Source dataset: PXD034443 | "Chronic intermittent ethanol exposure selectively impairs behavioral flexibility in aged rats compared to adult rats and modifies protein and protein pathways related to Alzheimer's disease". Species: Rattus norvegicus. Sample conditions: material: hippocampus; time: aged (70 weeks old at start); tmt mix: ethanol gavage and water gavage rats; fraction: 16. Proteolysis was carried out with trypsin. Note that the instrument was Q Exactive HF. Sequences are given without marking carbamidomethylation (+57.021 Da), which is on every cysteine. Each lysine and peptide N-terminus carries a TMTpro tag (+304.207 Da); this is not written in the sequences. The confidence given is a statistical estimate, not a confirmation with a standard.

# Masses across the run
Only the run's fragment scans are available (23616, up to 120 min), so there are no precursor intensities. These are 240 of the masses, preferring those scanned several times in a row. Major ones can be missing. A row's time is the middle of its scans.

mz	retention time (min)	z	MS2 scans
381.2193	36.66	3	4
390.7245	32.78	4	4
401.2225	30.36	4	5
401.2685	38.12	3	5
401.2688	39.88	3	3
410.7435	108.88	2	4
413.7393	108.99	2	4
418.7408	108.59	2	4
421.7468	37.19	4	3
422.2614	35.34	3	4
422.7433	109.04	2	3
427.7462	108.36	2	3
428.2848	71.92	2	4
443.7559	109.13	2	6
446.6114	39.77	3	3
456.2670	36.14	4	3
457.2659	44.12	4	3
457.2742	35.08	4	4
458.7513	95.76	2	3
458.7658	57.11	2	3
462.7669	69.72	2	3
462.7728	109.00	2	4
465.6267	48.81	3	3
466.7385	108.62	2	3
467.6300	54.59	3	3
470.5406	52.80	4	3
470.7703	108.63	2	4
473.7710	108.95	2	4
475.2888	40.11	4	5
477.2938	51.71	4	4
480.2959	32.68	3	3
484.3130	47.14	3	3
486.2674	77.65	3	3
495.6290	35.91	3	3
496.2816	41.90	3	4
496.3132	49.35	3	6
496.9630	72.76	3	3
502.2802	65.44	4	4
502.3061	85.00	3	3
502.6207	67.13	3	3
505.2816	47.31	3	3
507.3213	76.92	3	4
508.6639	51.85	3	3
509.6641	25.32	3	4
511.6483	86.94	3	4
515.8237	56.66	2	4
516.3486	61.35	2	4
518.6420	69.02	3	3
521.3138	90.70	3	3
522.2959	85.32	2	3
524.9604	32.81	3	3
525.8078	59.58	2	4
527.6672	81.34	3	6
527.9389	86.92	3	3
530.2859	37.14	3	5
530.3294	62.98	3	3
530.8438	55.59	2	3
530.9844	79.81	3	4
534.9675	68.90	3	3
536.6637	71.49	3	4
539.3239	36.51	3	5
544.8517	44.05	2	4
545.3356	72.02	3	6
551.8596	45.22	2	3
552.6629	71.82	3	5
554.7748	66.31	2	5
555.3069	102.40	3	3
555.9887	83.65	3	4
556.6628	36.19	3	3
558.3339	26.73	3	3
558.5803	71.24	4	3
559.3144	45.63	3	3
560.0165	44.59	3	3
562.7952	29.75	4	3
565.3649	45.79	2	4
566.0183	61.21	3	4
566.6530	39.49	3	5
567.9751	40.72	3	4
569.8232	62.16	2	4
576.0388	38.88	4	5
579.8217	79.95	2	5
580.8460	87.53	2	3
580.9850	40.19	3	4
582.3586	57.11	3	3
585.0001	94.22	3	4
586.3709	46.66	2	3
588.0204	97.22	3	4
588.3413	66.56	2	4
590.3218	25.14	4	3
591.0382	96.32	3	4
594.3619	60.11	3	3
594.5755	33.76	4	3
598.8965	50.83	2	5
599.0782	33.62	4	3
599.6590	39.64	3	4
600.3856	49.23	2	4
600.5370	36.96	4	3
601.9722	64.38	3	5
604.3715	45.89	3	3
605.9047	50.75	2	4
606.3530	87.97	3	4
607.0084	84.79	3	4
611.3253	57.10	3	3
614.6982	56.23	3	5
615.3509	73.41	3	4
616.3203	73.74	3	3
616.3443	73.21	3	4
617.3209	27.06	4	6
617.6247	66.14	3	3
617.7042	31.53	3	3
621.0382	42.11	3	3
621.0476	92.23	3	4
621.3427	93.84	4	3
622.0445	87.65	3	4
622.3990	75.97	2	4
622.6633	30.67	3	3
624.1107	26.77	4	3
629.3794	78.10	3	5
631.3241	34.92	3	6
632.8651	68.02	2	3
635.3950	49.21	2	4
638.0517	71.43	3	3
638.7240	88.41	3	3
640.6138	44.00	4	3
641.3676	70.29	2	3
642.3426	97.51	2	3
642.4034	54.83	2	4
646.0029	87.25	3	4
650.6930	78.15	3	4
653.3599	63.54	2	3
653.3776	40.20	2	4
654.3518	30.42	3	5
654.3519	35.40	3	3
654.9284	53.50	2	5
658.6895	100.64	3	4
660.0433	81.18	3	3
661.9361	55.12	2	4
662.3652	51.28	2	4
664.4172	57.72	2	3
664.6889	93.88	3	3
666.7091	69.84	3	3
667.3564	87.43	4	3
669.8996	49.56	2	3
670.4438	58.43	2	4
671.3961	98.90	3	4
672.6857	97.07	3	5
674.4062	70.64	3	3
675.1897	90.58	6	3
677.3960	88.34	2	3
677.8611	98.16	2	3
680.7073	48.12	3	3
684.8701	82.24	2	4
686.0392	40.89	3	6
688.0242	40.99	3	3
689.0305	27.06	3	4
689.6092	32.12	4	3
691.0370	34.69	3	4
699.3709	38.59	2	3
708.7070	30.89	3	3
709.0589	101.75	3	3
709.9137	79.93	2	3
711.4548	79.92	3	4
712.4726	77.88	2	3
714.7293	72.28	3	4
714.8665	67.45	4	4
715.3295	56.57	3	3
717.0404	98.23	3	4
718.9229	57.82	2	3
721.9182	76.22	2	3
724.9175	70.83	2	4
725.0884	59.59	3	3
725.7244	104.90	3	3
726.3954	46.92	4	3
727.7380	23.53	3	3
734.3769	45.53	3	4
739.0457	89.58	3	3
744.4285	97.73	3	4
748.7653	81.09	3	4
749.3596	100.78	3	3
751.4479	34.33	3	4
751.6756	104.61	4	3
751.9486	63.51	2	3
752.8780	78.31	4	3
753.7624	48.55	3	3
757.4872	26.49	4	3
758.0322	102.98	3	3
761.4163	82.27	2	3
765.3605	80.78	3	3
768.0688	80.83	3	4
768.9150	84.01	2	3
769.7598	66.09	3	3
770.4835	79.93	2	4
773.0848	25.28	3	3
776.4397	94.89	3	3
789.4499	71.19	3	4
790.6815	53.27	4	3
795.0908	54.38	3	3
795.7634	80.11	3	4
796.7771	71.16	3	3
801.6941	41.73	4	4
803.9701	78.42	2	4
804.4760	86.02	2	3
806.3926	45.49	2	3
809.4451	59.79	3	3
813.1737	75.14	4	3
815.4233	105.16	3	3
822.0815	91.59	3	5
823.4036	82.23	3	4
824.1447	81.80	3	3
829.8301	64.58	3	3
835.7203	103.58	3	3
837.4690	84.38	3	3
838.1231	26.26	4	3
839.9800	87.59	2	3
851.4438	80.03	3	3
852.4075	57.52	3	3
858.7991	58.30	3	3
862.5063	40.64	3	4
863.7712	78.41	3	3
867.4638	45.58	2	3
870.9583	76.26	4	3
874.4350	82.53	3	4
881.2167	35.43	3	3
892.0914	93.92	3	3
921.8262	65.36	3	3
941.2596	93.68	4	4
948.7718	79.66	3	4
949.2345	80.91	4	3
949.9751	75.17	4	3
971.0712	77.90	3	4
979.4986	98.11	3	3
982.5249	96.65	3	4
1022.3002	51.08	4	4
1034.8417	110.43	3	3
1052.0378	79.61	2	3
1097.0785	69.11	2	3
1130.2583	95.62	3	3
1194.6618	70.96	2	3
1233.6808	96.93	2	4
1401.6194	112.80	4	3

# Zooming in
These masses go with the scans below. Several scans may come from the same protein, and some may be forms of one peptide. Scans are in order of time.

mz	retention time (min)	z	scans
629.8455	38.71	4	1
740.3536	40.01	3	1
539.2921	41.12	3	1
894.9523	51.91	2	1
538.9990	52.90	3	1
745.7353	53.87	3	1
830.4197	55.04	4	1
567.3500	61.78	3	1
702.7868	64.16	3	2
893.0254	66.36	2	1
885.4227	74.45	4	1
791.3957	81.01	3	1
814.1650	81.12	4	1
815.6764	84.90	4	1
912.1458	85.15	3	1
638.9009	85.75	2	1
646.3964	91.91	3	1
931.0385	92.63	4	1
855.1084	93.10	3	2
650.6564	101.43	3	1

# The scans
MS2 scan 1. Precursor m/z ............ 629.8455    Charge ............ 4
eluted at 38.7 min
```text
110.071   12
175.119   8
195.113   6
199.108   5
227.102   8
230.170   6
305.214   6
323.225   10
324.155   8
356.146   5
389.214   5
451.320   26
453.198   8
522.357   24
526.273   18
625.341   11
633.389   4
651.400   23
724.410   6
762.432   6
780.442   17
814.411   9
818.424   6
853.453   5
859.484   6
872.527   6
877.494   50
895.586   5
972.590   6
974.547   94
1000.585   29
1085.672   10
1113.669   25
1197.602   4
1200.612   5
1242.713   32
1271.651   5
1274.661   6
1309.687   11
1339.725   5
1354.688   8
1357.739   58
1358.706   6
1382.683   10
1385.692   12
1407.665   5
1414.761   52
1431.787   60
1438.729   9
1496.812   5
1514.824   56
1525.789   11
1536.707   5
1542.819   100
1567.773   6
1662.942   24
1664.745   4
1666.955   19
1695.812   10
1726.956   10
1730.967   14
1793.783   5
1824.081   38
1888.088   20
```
Explained peaks: 451.32 y1 +K, 522.36 y2 +A, 651.40 y3 +E, 780.44 y4 +E, 877.49 y5 +P, 974.55 y6 +P, 1274.66 y9 +DGQ, 872.53 b5, 1000.59 b6 +Q, 1113.67 b7 +I, 1242.71 b8 +E, 1357.74 b9 +D, 1414.76 b10 +G, 1542.82 b11 +Q, 633.39 y3-H2O, 762.43 y4-H2O, 859.48 y5-H2O, 1385.69 y10-H2O, 814.41 y12-NH3²⁺, 1339.73 b9-H2O, 1525.79 b11-NH3, 972.59 a6, 1085.67 a7, 1514.82 a11, 625.34 parent-H2O⁴⁺, 195.11 internal PP, 199.11 internal PE-CO, 227.10 internal PE, 324.16 internal PPE, 356.15 internal PEE, 453.20 internal PPEE, 305.21 whole tag
Putative peptide: RVPSQQIEDGQPPEEAK
Match probability: 99%
Source protein: Ankyrin 3 (Ank3, A0ABK0M8U1)

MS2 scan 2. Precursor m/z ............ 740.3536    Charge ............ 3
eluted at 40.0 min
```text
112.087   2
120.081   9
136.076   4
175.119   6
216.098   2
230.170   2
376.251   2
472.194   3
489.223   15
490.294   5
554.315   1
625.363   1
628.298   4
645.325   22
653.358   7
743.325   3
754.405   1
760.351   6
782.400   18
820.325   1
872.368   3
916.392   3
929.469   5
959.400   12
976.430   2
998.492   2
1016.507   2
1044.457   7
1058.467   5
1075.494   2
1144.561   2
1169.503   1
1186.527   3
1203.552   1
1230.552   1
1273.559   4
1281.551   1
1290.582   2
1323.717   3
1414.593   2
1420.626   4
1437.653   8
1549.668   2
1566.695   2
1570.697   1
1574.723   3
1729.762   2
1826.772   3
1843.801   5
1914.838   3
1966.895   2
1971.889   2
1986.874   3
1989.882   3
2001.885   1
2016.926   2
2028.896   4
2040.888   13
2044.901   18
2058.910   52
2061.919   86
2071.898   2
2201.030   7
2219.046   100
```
Explained peaks: 175.12 y1 +R, 489.22 y4 +PGC, 645.33 y5 +R, 760.35 y6 +D, 976.43 y8 +SE, 1075.49 y9 +V, 1203.55 y10 +Q, 1290.58 y11 +S, 1437.65 y12 +F, 1566.70 y13 +E, 1729.76 y14 +Y, 1843.80 y15 +N, 376.25 b1 +A, 490.29 b2 +N, 653.36 b3 +Y, 782.40 b4 +E, 929.47 b5 +F, 1016.51 b6 +S, 1144.56 b7 +Q, 1574.72 b11, 472.19 y4-NH3, 628.30 y5-NH3, 743.33 y6-NH3, 872.37 y7-NH3, 959.40 y8-NH3, 1058.47 y9-NH3, 1186.53 y10-NH3, 1273.56 y11-NH3, 1420.63 y12-NH3, 1549.67 y13-NH3, 1826.77 y15-NH3, 998.49 b6-H2O, 625.36 a3, 754.41 a4, 2219.05 parent, 112.09 R-NH3 immonium, 120.08 F immonium, 136.08 Y immonium
Putative peptide: ANYEFSQVSEDRPGCR
Match probability: 99%
Source protein: ADP-ribosyl cyclase/cyclic ADP-ribose hydrolase 1 (Cd38, Q64244)

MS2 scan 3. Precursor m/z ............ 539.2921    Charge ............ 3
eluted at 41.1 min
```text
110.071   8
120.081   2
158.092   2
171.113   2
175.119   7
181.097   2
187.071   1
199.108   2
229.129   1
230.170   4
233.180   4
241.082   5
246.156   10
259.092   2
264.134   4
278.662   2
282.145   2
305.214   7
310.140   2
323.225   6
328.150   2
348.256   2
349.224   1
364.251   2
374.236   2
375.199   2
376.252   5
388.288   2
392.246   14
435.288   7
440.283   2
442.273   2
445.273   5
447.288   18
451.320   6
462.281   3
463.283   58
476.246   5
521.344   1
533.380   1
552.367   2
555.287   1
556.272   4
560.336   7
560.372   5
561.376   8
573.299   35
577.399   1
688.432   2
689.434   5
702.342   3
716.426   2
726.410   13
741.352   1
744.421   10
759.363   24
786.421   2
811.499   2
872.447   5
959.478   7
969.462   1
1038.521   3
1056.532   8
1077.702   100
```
Explained peaks: 175.12 y1 +R, 246.16 y2 +A, 375.20 y3 +E, 476.25 y4 +T, 573.30 y5 +P, 702.34 y6 +E, 759.36 y7 +G, 872.45 y8 +L, 959.48 y9 +S, 1056.53 y10 +P, 392.25 b1 +S, 463.28 b2 +A, 560.34 b3 +P, 744.42 b5 +PS, 158.09 y1-NH3, 229.13 y2-NH3, 555.29 y5-H2O, 556.27 y5-NH3, 741.35 y7-H2O, 1038.52 y10-H2O, 445.27 b2-H2O, 726.41 b5-H2O, 364.25 a1, 435.29 a2, 716.43 a5, 171.11 internal LG, 181.10 internal PT-H2O, 187.07 internal GE, 199.11 internal PT, 264.13 internal PPS-H2O, 282.15 internal PPS, 310.14 internal EPT-H2O, 328.15 internal EPT, 305.21 whole tag
Putative peptide: SAPPSLGEPTEAR
Match probability: 99%
Source protein: Kalirin (Kalrn, P97924)

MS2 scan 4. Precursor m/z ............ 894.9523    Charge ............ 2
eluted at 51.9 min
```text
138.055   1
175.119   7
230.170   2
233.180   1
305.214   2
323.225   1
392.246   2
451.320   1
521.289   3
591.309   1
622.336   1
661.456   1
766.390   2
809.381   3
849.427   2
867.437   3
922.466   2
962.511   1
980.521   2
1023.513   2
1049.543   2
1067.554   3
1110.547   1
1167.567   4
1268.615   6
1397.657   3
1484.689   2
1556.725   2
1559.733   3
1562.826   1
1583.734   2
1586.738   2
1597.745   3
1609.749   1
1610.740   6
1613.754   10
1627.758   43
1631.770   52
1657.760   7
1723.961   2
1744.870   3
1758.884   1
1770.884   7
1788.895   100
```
Explained peaks: 175.12 y1 +R, 591.31 y5, 809.38 y7 +SM, 922.47 y8 +I, 1023.51 y9 +T, 1110.55 y10 +S, 1167.57 y11 +G, 1268.62 y12 +T, 1397.66 y13 +E, 392.25 b1 +S, 521.29 b2 +E, 622.34 b3 +T, 766.39 b5 +GS, 867.44 b6 +T, 980.52 b7 +I, 1067.55 b8 +S, 849.43 b6-H2O, 962.51 b7-H2O, 1049.54 b8-H2O, 1788.90 parent, 305.21 whole tag
Putative peptide: SETGSTISMSSLER
Match probability: 99%
Source protein: Adhesion G protein-coupled receptor B3 (Adgrb3, D4A831)

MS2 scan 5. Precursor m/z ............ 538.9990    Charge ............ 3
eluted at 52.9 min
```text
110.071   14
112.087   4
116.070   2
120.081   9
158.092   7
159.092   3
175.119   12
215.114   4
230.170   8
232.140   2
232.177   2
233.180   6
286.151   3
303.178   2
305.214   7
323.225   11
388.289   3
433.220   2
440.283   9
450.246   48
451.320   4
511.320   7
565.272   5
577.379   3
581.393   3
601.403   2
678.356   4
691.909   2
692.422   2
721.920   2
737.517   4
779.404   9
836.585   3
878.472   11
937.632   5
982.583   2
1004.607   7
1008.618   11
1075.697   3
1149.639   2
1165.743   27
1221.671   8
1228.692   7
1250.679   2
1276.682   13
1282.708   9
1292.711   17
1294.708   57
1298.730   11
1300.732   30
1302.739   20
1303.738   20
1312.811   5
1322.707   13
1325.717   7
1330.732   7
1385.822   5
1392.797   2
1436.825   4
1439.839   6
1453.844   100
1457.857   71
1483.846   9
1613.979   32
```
Explained peaks: 175.12 y1 +R, 232.14 y2 +G, 303.18 y3 +A, 450.25 y4 +F, 565.27 y5 +D, 678.36 y6 +I, 779.40 y7 +T, 878.47 y8 +V, 737.52 b1 +K, 836.59 b2 +V, 937.63 b3 +T, 1165.74 b5 +ID, 1312.81 b6 +F, 692.42 b7²⁺ +A, 158.09 y1-NH3, 215.11 y2-NH3, 286.15 y3-NH3, 433.22 y4-NH3, 112.09 R-NH3 immonium, 120.08 F immonium, 305.21 whole tag
Putative peptide: KVTIDFAGR
Match probability: 99%
Source protein: Thyroid hormone receptor interactor 4 (Trip4, A0ABK0LWZ7)

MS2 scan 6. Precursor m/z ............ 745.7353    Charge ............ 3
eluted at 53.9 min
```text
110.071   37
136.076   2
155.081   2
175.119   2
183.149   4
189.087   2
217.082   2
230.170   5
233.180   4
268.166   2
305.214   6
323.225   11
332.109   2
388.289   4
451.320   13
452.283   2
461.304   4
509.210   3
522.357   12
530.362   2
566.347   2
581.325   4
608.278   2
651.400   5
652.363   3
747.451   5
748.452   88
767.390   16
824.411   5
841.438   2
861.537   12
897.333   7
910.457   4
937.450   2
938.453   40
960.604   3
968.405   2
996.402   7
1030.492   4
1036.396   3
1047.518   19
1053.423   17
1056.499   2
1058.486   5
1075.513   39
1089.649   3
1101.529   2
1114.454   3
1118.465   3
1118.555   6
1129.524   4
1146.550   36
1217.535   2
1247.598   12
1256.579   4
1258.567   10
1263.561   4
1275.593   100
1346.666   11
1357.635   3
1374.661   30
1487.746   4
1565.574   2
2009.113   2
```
Explained peaks: 451.32 y1 +K, 522.36 y2 +A, 651.40 y3 +E, 748.45 y4 +P, 861.54 y5 +I, 960.60 y6 +V, 1089.65 y7 +E, 452.28 b1 +F, 581.33 b2 +E, 652.36 b3 +A, 767.39 b4 +N[Deamidated], 824.41 b5 +G, 938.45 b6 +N, 1075.51 b7 +H, 1146.55 b8 +A, 1275.59 b9 +E, 1374.66 b10 +V, 1487.75 b11 +I, 1058.49 b7-NH3, 1129.52 b8-NH3, 1258.57 b9-NH3, 1357.64 b10-NH3, 910.46 a6, 1047.52 a7, 1118.56 a8, 1247.60 a9, 1346.67 a10, 110.07 H immonium, 305.21 whole tag
Putative peptide: FEAN[Deamidated]GNHAEVIPEAK
Match probability: 99%
Source protein: Ankyrin 3 (Ank3, A0ABK0M8U1)

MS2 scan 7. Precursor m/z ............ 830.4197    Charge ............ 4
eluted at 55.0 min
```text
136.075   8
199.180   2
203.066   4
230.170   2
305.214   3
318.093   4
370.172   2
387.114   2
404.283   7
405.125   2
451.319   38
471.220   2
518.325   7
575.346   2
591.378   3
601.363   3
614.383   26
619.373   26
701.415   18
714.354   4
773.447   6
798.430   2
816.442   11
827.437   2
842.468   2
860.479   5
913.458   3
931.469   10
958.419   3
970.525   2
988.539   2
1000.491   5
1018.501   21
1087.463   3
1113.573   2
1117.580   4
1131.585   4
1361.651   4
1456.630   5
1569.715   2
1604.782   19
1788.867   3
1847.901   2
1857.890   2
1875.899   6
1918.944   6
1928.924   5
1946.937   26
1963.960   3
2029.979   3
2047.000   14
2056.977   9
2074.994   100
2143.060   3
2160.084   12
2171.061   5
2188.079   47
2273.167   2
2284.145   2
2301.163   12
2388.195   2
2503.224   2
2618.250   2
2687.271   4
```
Explained peaks: 451.32 y1 +K, 614.38 y2 +Y, 701.42 y3 +S, 816.44 y4 +D, 931.47 y5 +D, 1018.50 y6 +S, 1131.59 y7 +L, 404.28 b1 +V, 518.33 b2 +N, 619.37 b3 +T, 773.45 b5 +PG, 860.48 b6 +S, 988.54 b7 +Q, 1117.58 b8 +E, 1361.65 b10 +ED, 1604.78 b12 +SR, 1788.87 b14 +PS, 1875.90 b15 +S, 1946.94 b16 +A, 2074.99 b17 +Q, 2188.08 b18 +L, 2301.16 b19 +L, 2388.20 b20 +S, 2503.22 b21 +D, 2618.25 b22 +D, 798.43 y4-H2O, 913.46 y5-H2O, 1000.49 y6-H2O, 1113.57 y7-H2O, 601.36 b3-H2O, 842.47 b6-H2O, 970.53 b7-H2O, 1857.89 b15-H2O, 1928.92 b16-H2O, 2056.98 b17-H2O, 2171.06 b18-NH3, 2284.15 b19-NH3, 2687.27 b23-H2O, 591.38 a3, 1847.90 a15, 1918.94 a16, 2047.00 a17, 2160.08 a18, 2273.17 a19, 203.07 internal DS, 318.09 internal SDD, 370.17 internal NTPG, 405.13 internal SDDS, 471.22 internal PSSAQ, 136.08 Y immonium, 305.21 whole tag
Putative peptide: VNTPGSQEEDSRPSSAQLLSDDSYK
Match probability: 99%
Source protein: Ankyrin 3 (Ank3, A0ABK0M8U1)

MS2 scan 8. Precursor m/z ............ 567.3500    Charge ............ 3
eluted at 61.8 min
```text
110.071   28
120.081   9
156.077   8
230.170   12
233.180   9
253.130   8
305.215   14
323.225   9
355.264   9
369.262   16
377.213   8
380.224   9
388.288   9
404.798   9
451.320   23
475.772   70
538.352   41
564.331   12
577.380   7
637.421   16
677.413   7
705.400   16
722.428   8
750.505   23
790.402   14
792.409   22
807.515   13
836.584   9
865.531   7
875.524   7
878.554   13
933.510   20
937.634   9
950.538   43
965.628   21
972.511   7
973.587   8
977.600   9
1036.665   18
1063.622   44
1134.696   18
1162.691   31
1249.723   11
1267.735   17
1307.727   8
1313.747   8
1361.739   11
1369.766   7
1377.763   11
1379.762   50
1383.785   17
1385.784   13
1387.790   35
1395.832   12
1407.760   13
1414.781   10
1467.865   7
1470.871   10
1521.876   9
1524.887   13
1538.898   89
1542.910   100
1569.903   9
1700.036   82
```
Explained peaks: 451.32 y1 +K, 538.35 y2 +S, 637.42 y3 +V, 750.51 y4 +L, 865.53 y5 +D, 722.43 b3 +RFN, 950.54 b5 +ID, 475.77 b5²⁺, 1063.62 b6 +L, 1162.69 b7 +V, 1249.72 b8 +S, 705.40 b3-NH3, 933.51 b5-NH3, 1134.70 a7, 1700.04 parent, 120.08 F immonium, 305.22 whole tag
Putative peptide: RFNIDLVSK
Match probability: 99%
Source protein: Rab proteins geranylgeranyltransferase component A (Chm, G3V607)

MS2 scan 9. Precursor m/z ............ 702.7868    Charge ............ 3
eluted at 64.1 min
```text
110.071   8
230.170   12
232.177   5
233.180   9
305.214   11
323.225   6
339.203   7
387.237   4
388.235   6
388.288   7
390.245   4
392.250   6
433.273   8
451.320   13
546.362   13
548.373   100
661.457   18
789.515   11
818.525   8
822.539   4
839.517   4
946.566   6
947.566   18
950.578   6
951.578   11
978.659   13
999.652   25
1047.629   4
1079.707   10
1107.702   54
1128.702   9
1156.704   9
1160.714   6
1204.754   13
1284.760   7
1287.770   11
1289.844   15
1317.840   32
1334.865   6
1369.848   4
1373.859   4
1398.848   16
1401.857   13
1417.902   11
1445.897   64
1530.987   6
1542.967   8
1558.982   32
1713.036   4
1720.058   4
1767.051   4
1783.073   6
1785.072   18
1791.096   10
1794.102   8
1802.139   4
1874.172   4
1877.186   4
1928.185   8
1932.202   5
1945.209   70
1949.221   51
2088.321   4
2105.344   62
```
Explained peaks: 451.32 y1 +K, 548.37 y2 +P, 661.46 y3 +L, 789.52 y4 +Q, 999.65 y6 +PI, 1128.70 y7 +E, 433.27 b2 +GA, 546.36 b3 +L, 978.66 b4 +K, 1107.70 b5 +E, 1204.75 b6 +P, 1317.84 b7 +I, 1445.90 b8 +Q, 1558.98 b9 +L, 1079.71 a5, 1289.84 a7, 1417.90 a8, 1530.99 a9, 339.20 internal PIQ, 305.21 whole tag
Putative peptide: GALKEPIQLPK
Match probability: 99%
Source protein: Kalirin (Kalrn, P97924)

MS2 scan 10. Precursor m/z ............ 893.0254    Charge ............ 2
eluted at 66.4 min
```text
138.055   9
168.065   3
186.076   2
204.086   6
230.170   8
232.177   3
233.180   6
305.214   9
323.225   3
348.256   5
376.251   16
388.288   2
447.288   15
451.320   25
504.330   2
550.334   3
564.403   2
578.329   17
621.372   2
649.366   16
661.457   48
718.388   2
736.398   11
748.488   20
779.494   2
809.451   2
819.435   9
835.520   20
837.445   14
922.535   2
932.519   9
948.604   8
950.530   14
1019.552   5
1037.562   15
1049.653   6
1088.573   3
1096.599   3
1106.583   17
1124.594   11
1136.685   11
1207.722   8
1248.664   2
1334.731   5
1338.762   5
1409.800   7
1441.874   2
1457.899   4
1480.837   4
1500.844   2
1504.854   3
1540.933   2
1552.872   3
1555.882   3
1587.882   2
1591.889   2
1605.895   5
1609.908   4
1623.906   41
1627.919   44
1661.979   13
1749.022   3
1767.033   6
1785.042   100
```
Explained peaks: 451.32 y1 +K, 564.40 y2 +L, 661.46 y3 +P, 748.49 y4 +S, 835.52 y5 +S, 948.60 y6 +L, 1049.65 y7 +T, 1136.69 y8 +S, 1207.72 y9 +A, 1338.76 y10 +M, 1409.80 y11 +A, 376.25 b1 +A, 447.29 b2 +A, 578.33 b3 +M, 649.37 b4 +A, 736.40 b5 +S, 837.45 b6 +T, 950.53 b7 +L, 1037.56 b8 +S, 1124.59 b9 +S, 1334.73 b11 +PL, 718.39 b5-H2O, 819.44 b6-H2O, 932.52 b7-H2O, 1019.55 b8-H2O, 1106.58 b9-H2O, 348.26 a1, 550.33 a3, 621.37 a4, 809.45 a6, 922.54 a7, 1096.60 a9, 1785.04 parent, 305.21 whole tag
Putative peptide: AAMASTLSSPLK
Match probability: 99%
Source protein: Ankyrin 3 (Ank3, A0ABK0M8U1)

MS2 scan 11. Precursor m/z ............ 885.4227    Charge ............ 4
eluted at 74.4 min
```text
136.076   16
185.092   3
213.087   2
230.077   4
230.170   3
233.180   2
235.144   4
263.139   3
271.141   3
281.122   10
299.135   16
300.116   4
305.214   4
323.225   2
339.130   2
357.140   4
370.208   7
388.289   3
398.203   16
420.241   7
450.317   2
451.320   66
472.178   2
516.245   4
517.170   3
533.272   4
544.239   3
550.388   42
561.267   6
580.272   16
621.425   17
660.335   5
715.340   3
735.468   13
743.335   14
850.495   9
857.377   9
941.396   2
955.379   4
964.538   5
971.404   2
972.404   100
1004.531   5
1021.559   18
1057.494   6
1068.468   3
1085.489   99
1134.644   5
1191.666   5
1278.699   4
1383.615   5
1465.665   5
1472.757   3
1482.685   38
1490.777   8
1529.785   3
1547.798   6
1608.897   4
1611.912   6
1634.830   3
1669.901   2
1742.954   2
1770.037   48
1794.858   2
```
Explained peaks: 451.32 y1 +K, 550.39 y2 +V, 621.43 y3 +A, 735.47 y4 +N, 850.50 y5 +D, 964.54 y6 +N, 1021.56 y7 +G, 1134.64 y8 +L, 1191.67 y9 +G, 1278.70 y10 +S, 1490.78 y12 +PD, 1547.80 y13 +G, 1634.83 y14 +S, 1794.86 y15 +C, 420.24 b1 +D, 580.27 b2 +C, 743.34 b3 +Y, 857.38 b4 +N, 972.40 b5 +D, 1085.49 b6 +L, 1383.62 b9 +PSN, 1482.69 b10 +V, 1004.53 y7-NH3, 1472.76 y12-H2O, 1529.79 y13-H2O, 955.38 b5-NH3, 1068.47 b6-NH3, 1465.67 b10-NH3, 715.34 a3, 1057.49 a6, 185.09 internal PS, 213.09 internal PD, 230.08 internal ND, 235.14 internal VY-CO, 263.14 internal VY, 281.12 internal PSN-H2O, 299.14 internal PSN, 300.12 internal PDS, 357.14 internal SGPD, 398.20 internal PSNV, 561.27 internal PSNVY, 660.34 internal PSNVYV, 136.08 Y immonium, 305.21 whole tag
Putative peptide: DCYNDLPSNVYVCSGPDSGLGNDNAVK
Match probability: 99%
Source protein: Rab proteins geranylgeranyltransferase component A (Chm, G3V607)

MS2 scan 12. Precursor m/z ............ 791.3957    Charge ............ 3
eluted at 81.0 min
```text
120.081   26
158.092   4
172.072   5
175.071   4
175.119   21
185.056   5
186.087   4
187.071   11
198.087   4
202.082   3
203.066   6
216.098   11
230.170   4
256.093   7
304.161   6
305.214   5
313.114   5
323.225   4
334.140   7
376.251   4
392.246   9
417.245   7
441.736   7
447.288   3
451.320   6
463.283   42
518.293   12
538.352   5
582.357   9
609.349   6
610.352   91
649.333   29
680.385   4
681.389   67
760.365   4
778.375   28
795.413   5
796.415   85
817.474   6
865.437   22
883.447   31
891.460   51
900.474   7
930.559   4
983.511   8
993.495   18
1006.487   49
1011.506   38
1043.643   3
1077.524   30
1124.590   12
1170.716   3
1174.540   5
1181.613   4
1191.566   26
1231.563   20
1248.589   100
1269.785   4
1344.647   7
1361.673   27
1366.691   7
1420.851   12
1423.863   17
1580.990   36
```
Explained peaks: 175.12 y1 +R, 304.16 y2 +E, 417.25 y3 +L, 518.29 y4 +T, 649.33 y5 +M, 778.38 y6 +E, 891.46 y7 +L, 1006.49 y8 +D, 1077.52 y9 +A, 1191.57 y10 +N, 1248.59 y11 +G, 1361.67 y12 +L, 392.25 b1 +S, 463.28 b2 +A, 610.35 b3 +F, 681.39 b4 +A, 796.42 b5 +D, 883.45 b6 +S, 1011.51 b7 +Q, 1124.59 b8 +L, 1181.61 b9 +G, 1366.69 b11 +NA, 158.09 y1-NH3, 760.37 y6-H2O, 1174.54 y10-NH3, 1231.56 y11-NH3, 1344.65 y12-NH3, 865.44 b6-H2O, 993.50 b7-H2O, 582.36 a3, 983.51 a7, 172.07 internal GN, 175.07 internal DS-CO, 185.06 internal DS-H2O, 186.09 internal NA, 187.07 internal AD, 198.09 internal SQ-H2O, 203.07 internal DS, 216.10 internal SQ, 334.14 internal FAD, 120.08 F immonium, 305.21 whole tag
Putative peptide: SAFADSQLGNADLEMTLER
Match probability: 99%
Source protein: Isoform 2 of Plakophilin-2 (Pkp2, F1M7L9-2)

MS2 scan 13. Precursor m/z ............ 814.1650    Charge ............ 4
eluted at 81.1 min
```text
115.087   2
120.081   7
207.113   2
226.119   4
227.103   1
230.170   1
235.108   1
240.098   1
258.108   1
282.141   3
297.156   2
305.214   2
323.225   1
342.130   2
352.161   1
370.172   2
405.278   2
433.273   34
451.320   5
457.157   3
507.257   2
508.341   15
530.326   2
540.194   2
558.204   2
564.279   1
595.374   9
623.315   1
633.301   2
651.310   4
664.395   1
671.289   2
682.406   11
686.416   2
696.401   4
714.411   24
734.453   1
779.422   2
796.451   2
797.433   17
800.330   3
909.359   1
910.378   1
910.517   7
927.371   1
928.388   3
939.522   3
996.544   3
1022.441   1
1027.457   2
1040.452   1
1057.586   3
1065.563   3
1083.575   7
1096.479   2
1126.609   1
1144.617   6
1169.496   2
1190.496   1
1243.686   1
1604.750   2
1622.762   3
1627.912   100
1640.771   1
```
Explained peaks: 451.32 y1 +K, 508.34 y2 +G, 595.37 y3 +S, 682.41 y4 +S, 797.43 y5 +D, 910.52 y6 +L, 1057.59 y7 +F, 1144.62 y8 +S, 1243.69 y9 +V, 433.27 b1 +Q, 530.33 b2 +P, 714.41 b4 +PS, 939.52 b6 +PQ, 996.54 b7 +G, 1083.58 b8 +S, 1640.77 b13, 664.40 y4-H2O, 779.42 y5-H2O, 1126.61 y8-H2O, 696.40 b4-H2O, 1065.56 b8-H2O, 1622.76 b13-H2O, 405.28 a1, 686.42 a4, 207.11 internal SF-CO, 226.12 internal PQ, 227.10 internal PE, 235.11 internal SF, 240.10 internal EQ-H2O, 258.11 internal EQ, 342.13 internal PED, 370.17 internal SPQG, 457.16 internal PEDD, 507.26 internal PPSPQ, 558.20 internal PEDDT, 564.28 internal PPSPQG, 671.29 internal PEDDTL, 120.08 F immonium, 305.21 whole tag
Putative peptide: QPPSPQGSPEDDTLEQVSFLDSSGK
Match probability: 99%
Source protein: Ankyrin 3 (Ank3, A0ABK0M8U1)

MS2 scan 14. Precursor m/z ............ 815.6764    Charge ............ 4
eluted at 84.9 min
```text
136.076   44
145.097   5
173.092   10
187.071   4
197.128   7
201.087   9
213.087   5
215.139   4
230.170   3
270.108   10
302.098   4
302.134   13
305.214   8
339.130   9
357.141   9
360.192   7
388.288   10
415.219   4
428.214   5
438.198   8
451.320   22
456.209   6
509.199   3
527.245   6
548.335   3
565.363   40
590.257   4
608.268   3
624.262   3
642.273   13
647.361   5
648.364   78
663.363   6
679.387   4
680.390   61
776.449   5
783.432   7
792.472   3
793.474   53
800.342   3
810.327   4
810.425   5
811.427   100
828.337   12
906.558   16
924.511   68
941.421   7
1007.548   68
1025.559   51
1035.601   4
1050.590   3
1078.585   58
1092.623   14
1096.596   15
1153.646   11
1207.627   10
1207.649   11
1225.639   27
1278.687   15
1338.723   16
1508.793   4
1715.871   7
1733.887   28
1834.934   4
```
Explained peaks: 451.32 y1 +K, 565.36 y2 +N, 680.39 y3 +D, 793.47 y4 +L, 906.56 y5 +I, 1035.60 y6 +E, 1092.62 y7 +G, 1207.65 y8 +D, 1278.69 y9 +A, 1733.89 y14, 1834.93 y15 +T, 648.36 b4, 811.43 b5 +Y, 924.51 b6 +L, 1025.56 b7 +T, 1096.60 b8 +A, 1225.64 b9 +E, 1338.72 b10 +L, 548.34 y2-NH3, 663.36 y3-NH3, 776.45 y4-NH3, 1715.87 y14-H2O, 1007.55 b7-H2O, 1078.59 b8-H2O, 1207.63 b9-H2O, 1508.79 b12-H2O, 783.43 a5, 145.10 internal TA-CO, 173.09 internal TA, 187.07 internal AD, 197.13 internal LT-H2O, 201.09 internal AE, 213.09 internal PD, 215.14 internal LT, 270.11 internal PDG, 302.10 internal DGE, 302.13 internal TAE, 357.14 internal PDGS, 415.22 internal LTAE, 456.21 internal PDGSV, 527.25 internal PDGSVA, 136.08 Y immonium, 305.21 whole tag
Putative peptide: TGNAYLTAELSTPDGSVADGEILDNK
Match probability: 99%
Source protein: Tripartite motif-containing protein 2 (Trim2, D3ZQG6)

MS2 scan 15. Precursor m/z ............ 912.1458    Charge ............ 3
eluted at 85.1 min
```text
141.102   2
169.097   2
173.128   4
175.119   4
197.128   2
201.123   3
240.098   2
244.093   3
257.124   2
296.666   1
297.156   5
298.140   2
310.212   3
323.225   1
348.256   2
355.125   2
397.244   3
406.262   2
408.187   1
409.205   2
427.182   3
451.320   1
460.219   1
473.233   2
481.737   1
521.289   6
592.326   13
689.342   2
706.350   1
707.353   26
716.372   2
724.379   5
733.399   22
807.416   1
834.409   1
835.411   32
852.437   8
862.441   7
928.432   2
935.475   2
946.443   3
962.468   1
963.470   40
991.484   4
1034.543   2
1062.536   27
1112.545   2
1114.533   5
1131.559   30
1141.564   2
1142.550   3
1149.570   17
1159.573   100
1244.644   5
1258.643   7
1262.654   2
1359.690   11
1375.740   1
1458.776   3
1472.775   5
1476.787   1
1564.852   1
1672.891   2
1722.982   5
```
Explained peaks: 175.12 y1 +R, 733.40 y7, 862.44 y8 +E, 991.48 y9 +E, 1159.57 y11 +PA, 1258.64 y12 +V, 1359.69 y13 +T, 1472.78 y14 +L, 406.26 b1 +T, 521.29 b2 +D, 592.33 b3 +A, 707.35 b4 +D, 835.41 b5 +Q, 963.47 b6 +Q, 1062.54 b7 +V, 1149.57 b8 +S, 1262.65 b9 +I, 1375.74 b10 +L, 1476.79 b11 +T, 716.37 y7-NH3, 1141.56 y11-H2O, 1142.55 y11-NH3, 689.34 b4-H2O, 946.44 b6-NH3, 1131.56 b8-H2O, 1244.64 b9-H2O, 1458.78 b11-H2O, 807.42 a5, 935.48 a6, 1034.54 a7, 141.10 internal PA-CO, 169.10 internal PA, 173.13 internal SI-CO, 197.13 internal VP, 201.12 internal SI, 244.09 internal DQ, 257.12 internal QQ, 298.14 internal PAE, 427.18 internal PAEE, 460.22 internal PGSFA
Putative peptide: TDADQQVSILTVPAEEPGSFAVR
Match probability: 99%
Source protein: Rab proteins geranylgeranyltransferase component A (Chm, G3V607)

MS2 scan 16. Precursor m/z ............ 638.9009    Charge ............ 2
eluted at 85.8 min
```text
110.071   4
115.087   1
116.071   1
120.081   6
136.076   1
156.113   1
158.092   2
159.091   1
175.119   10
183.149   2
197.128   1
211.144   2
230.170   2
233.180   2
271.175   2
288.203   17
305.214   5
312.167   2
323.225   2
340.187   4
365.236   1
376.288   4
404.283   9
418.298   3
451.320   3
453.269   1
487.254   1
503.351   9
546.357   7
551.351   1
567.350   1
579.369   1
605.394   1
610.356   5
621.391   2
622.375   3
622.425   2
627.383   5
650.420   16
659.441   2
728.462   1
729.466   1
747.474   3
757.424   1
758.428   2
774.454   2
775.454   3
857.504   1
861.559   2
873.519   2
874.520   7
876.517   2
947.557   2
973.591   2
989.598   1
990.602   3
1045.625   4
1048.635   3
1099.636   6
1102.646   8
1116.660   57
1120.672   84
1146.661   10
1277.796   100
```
Explained peaks: 175.12 y1 +R, 288.20 y2 +L, 627.38 y5 +PLE, 774.45 y6 +F, 873.52 y7 +V, 404.28 b1 +V, 503.35 b2 +V, 650.42 b3 +F, 747.47 b4 +P, 989.60 b6 +LE, 158.09 y1-NH3, 271.18 y2-NH3, 610.36 y5-NH3, 757.42 y6-NH3, 729.47 b4-H2O, 376.29 a1, 622.43 a3, 340.19 internal PLE, 453.27 internal PLEL, 487.25 internal FPLE, 120.08 F immonium, 305.21 whole tag
Putative peptide: VVFPLELR
Match probability: 99%
Source protein: Ubiquitin carboxyl-terminal hydrolase 12 (Usp12, D0RB01) (or a close relative)

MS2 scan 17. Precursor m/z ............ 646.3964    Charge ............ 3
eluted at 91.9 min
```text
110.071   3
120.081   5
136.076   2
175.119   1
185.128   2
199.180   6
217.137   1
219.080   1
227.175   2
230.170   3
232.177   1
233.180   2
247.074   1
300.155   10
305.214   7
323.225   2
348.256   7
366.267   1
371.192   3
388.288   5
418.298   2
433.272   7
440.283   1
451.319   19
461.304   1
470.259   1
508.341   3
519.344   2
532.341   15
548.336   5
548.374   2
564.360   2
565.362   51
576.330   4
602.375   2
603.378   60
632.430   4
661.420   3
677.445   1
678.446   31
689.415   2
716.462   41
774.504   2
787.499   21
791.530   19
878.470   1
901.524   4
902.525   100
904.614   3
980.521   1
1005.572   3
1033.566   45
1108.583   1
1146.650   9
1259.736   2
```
Explained peaks: 451.32 y1 +K, 565.36 y2 +N, 678.45 y3 +I, 791.53 y4 +L, 904.61 y5 +I, 433.27 b1 +Q, 532.34 b2 +V, 603.38 b3 +A, 716.46 b4 +L, 787.50 b5 +A, 902.53 b6 +D, 1033.57 b7 +M, 1146.65 b8 +I, 1259.74 b9 +L, 548.34 y2-NH3, 661.42 y3-NH3, 774.50 y4-NH3, 1005.57 a7, 185.13 internal AL, 199.18 internal IL-CO, 219.08 internal DM-CO, 227.18 internal IL, 247.07 internal DM, 300.16 internal LAD, 371.19 internal ALAD, 305.21 whole tag
Putative peptide: QVALADMILINK
Match probability: 99%
Source protein: Zinc-regulated GTPase metalloprotein activator 1 (Zng1, Q99MB4)

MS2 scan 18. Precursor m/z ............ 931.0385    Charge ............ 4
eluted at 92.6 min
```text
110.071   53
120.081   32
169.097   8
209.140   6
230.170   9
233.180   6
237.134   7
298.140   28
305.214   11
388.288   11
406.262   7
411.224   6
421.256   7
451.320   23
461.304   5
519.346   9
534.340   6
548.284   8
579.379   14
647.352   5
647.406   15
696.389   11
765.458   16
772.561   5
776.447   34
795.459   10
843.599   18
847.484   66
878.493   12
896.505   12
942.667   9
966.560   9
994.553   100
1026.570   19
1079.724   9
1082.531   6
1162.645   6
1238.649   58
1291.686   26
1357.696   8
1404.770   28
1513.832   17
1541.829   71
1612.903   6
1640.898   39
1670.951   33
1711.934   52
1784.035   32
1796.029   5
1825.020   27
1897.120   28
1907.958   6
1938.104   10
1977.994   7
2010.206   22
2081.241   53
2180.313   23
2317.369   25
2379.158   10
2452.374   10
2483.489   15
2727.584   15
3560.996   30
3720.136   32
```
Explained peaks: 451.32 y1 +K, 579.38 y2 +Q, 765.46 y3 +W, 1026.57 y5 +NF, 1238.65 y7 +PD, 1670.95 y8 +K, 1784.04 y9 +I, 1897.12 y10 +I, 2010.21 y11 +L, 2081.24 y12 +A, 2180.31 y13 +V, 2317.37 y14 +H, 2727.58 y18, 406.26 b1 +T, 519.35 b2 +L, 647.41 b3 +Q, 776.45 b4 +E, 847.48 b5 +A, 994.55 b6 +F, 1162.65 b8 +PA, 1291.69 b9 +E, 1404.77 b10 +I, 1541.83 b11 +H, 1640.90 b12 +V, 1711.93 b13 +A, 1825.02 b14 +L, 1938.10 b15 +I, 2483.49 b17 +IK, 966.56 a6, 1513.83 a11, 1612.90 a12, 169.10 internal PA, 209.14 internal HV-CO, 237.13 internal HV, 298.14 internal PAE, 411.22 internal PAEI, 421.26 internal IHVA, 548.28 internal PAEIH, 647.35 internal PAEIHV, 772.56 internal LIIK, 110.07 H immonium, 120.08 F immonium, 305.21 whole tag
Putative peptide: TLQEAFPAEIHVALIIKPDNFWQK
Match probability: 99%
Source protein: Kalirin (Kalrn, P97924)

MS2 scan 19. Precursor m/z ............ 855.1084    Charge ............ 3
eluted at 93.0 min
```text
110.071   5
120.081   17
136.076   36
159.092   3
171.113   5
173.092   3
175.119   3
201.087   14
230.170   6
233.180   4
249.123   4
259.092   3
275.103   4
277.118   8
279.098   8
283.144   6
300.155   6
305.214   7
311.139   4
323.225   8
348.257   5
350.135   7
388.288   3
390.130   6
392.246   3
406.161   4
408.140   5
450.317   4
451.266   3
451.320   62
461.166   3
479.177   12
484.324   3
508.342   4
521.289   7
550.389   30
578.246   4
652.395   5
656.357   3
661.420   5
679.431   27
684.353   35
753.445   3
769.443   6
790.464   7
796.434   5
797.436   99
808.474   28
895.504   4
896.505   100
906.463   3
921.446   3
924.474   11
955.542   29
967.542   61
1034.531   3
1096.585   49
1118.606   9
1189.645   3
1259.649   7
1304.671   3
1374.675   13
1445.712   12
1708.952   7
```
Explained peaks: 451.32 y1 +K, 550.39 y2 +V, 679.43 y3 +E, 808.47 y4 +E, 955.54 y5 +F, 1118.61 y6 +Y, 1189.65 y7 +A, 1304.67 y8 +D, 392.25 b1 +S, 521.29 b2 +E, 684.35 b3 +Y, 797.44 b4 +I, 896.51 b5 +V, 967.54 b6 +A, 1096.59 b7 +E, 1259.65 b8 +Y, 1374.68 b9 +D, 1445.71 b10 +A, 661.42 y3-H2O, 790.46 y4-H2O, 656.36 a3, 769.44 a4, 171.11 internal VA, 173.09 internal AE-CO, 201.09 internal AE, 249.12 internal FE-CO, 259.09 internal EE, 277.12 internal FE, 279.10 internal YD, 283.14 internal YF-CO, 300.16 internal VAE, 311.14 internal YF, 350.14 internal YDA, 390.13 internal EYD-H2O, 406.16 internal FEE, 408.14 internal EYD, 479.18 internal AEYD, 120.08 F immonium, 136.08 Y immonium, 305.21 whole tag
Putative peptide: SEYIVAEYDAYFEEVK
Match probability: 99%
Source protein: Kalirin (Kalrn, P97924)

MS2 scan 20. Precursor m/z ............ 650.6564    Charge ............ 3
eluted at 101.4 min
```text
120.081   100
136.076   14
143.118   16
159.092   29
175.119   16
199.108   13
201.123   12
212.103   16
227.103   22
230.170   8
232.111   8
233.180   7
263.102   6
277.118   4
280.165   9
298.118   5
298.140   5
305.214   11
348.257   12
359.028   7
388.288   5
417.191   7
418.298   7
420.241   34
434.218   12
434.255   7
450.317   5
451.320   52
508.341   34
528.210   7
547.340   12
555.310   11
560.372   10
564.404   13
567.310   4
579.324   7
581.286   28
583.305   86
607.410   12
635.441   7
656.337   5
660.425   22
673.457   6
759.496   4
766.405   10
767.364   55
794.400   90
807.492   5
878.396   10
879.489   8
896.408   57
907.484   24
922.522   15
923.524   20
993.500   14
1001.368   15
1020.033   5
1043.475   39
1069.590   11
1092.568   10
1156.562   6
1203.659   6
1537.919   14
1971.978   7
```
Explained peaks: 175.12 y1 +R, 434.22 y3 +CV, 581.29 y4 +F, 767.36 y5 +W, 896.41 y6 +E, 1043.48 y7 +F, 1156.56 y8 +L, 420.24 b1 +D, 583.31 b2 +Y, 794.40 b4 +PN, 907.48 b5 +L, 417.19 y3-NH3, 878.40 y6-H2O, 555.31 a2, 766.41 a4, 879.49 a5, 212.10 internal PN, 277.12 internal FE, 120.08 F immonium, 136.08 Y immonium, 159.09 W immonium, 305.21 whole tag
Putative peptide: DYPNLFEWFCVR
Match probability: 99%
Source protein: Protein disulfide isomerase Creld2 (Creld2, Q4G063)

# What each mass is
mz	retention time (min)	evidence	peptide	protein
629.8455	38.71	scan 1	RVPSQQIEDGQPPEEAK	Ank3
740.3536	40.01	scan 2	ANYEFSQVSEDRPGCR	Cd38
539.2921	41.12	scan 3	SAPPSLGEPTEAR	Kalrn
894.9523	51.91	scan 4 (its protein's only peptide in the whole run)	SETGSTISMSSLER	Adgrb3 (rests on one peptide)
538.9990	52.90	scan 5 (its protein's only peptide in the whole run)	KVTIDFAGR	Trip4 (rests on one peptide)
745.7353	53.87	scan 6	FEAN[Deamidated]GNHAEVIPEAK	Ank3
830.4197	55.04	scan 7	VNTPGSQEEDSRPSSAQLLSDDSYK	Ank3
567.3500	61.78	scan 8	RFNIDLVSK	Chm
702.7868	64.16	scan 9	GALKEPIQLPK	Kalrn
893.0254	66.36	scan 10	AAMASTLSSPLK	Ank3
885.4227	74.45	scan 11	DCYNDLPSNVYVCSGPDSGLGNDNAVK	Chm
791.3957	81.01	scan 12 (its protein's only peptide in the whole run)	SAFADSQLGNADLEMTLER	Pkp2 (rests on one peptide)
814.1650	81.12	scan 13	QPPSPQGSPEDDTLEQVSFLDSSGK	Ank3
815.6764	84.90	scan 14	TGNAYLTAELSTPDGSVADGEILDNK	Trim2
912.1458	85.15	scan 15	TDADQQVSILTVPAEEPGSFAVR	Chm
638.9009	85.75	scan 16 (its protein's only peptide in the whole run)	VVFPLELR	Usp12 (or a close relative) (rests on one peptide)
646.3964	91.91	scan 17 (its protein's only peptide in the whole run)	QVALADMILINK	Zng1 (rests on one peptide)
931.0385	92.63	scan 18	TLQEAFPAEIHVALIIKPDNFWQK	Kalrn
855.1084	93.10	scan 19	SEYIVAEYDAYFEEVK	Kalrn
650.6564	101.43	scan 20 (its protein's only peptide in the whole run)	DYPNLFEWFCVR	Creld2 (rests on one peptide)

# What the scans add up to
- Scans 1, 6, 7, 10 and 13: 5 peptides of Ankyrin 3 (Ank3, A0ABK0M8U1). These scans cover residues 1655-1666, 2366-2390, 2630-2646, 3085-3109 and 4164-4178 of its 4292 residues.
- Scans 3, 9, 18 and 19: 4 peptides of Kalirin (Kalrn, P97924). These scans cover residues 96-119, 692-704, 1561-1571 and 2000-2015 of its 2959 residues.
- Scans 8, 11 and 15: 3 peptides of Rab proteins geranylgeranyltransferase component A (Chm, G3V607). These scans cover residues 223-231, 463-485 and 560-586 of its 650 residues.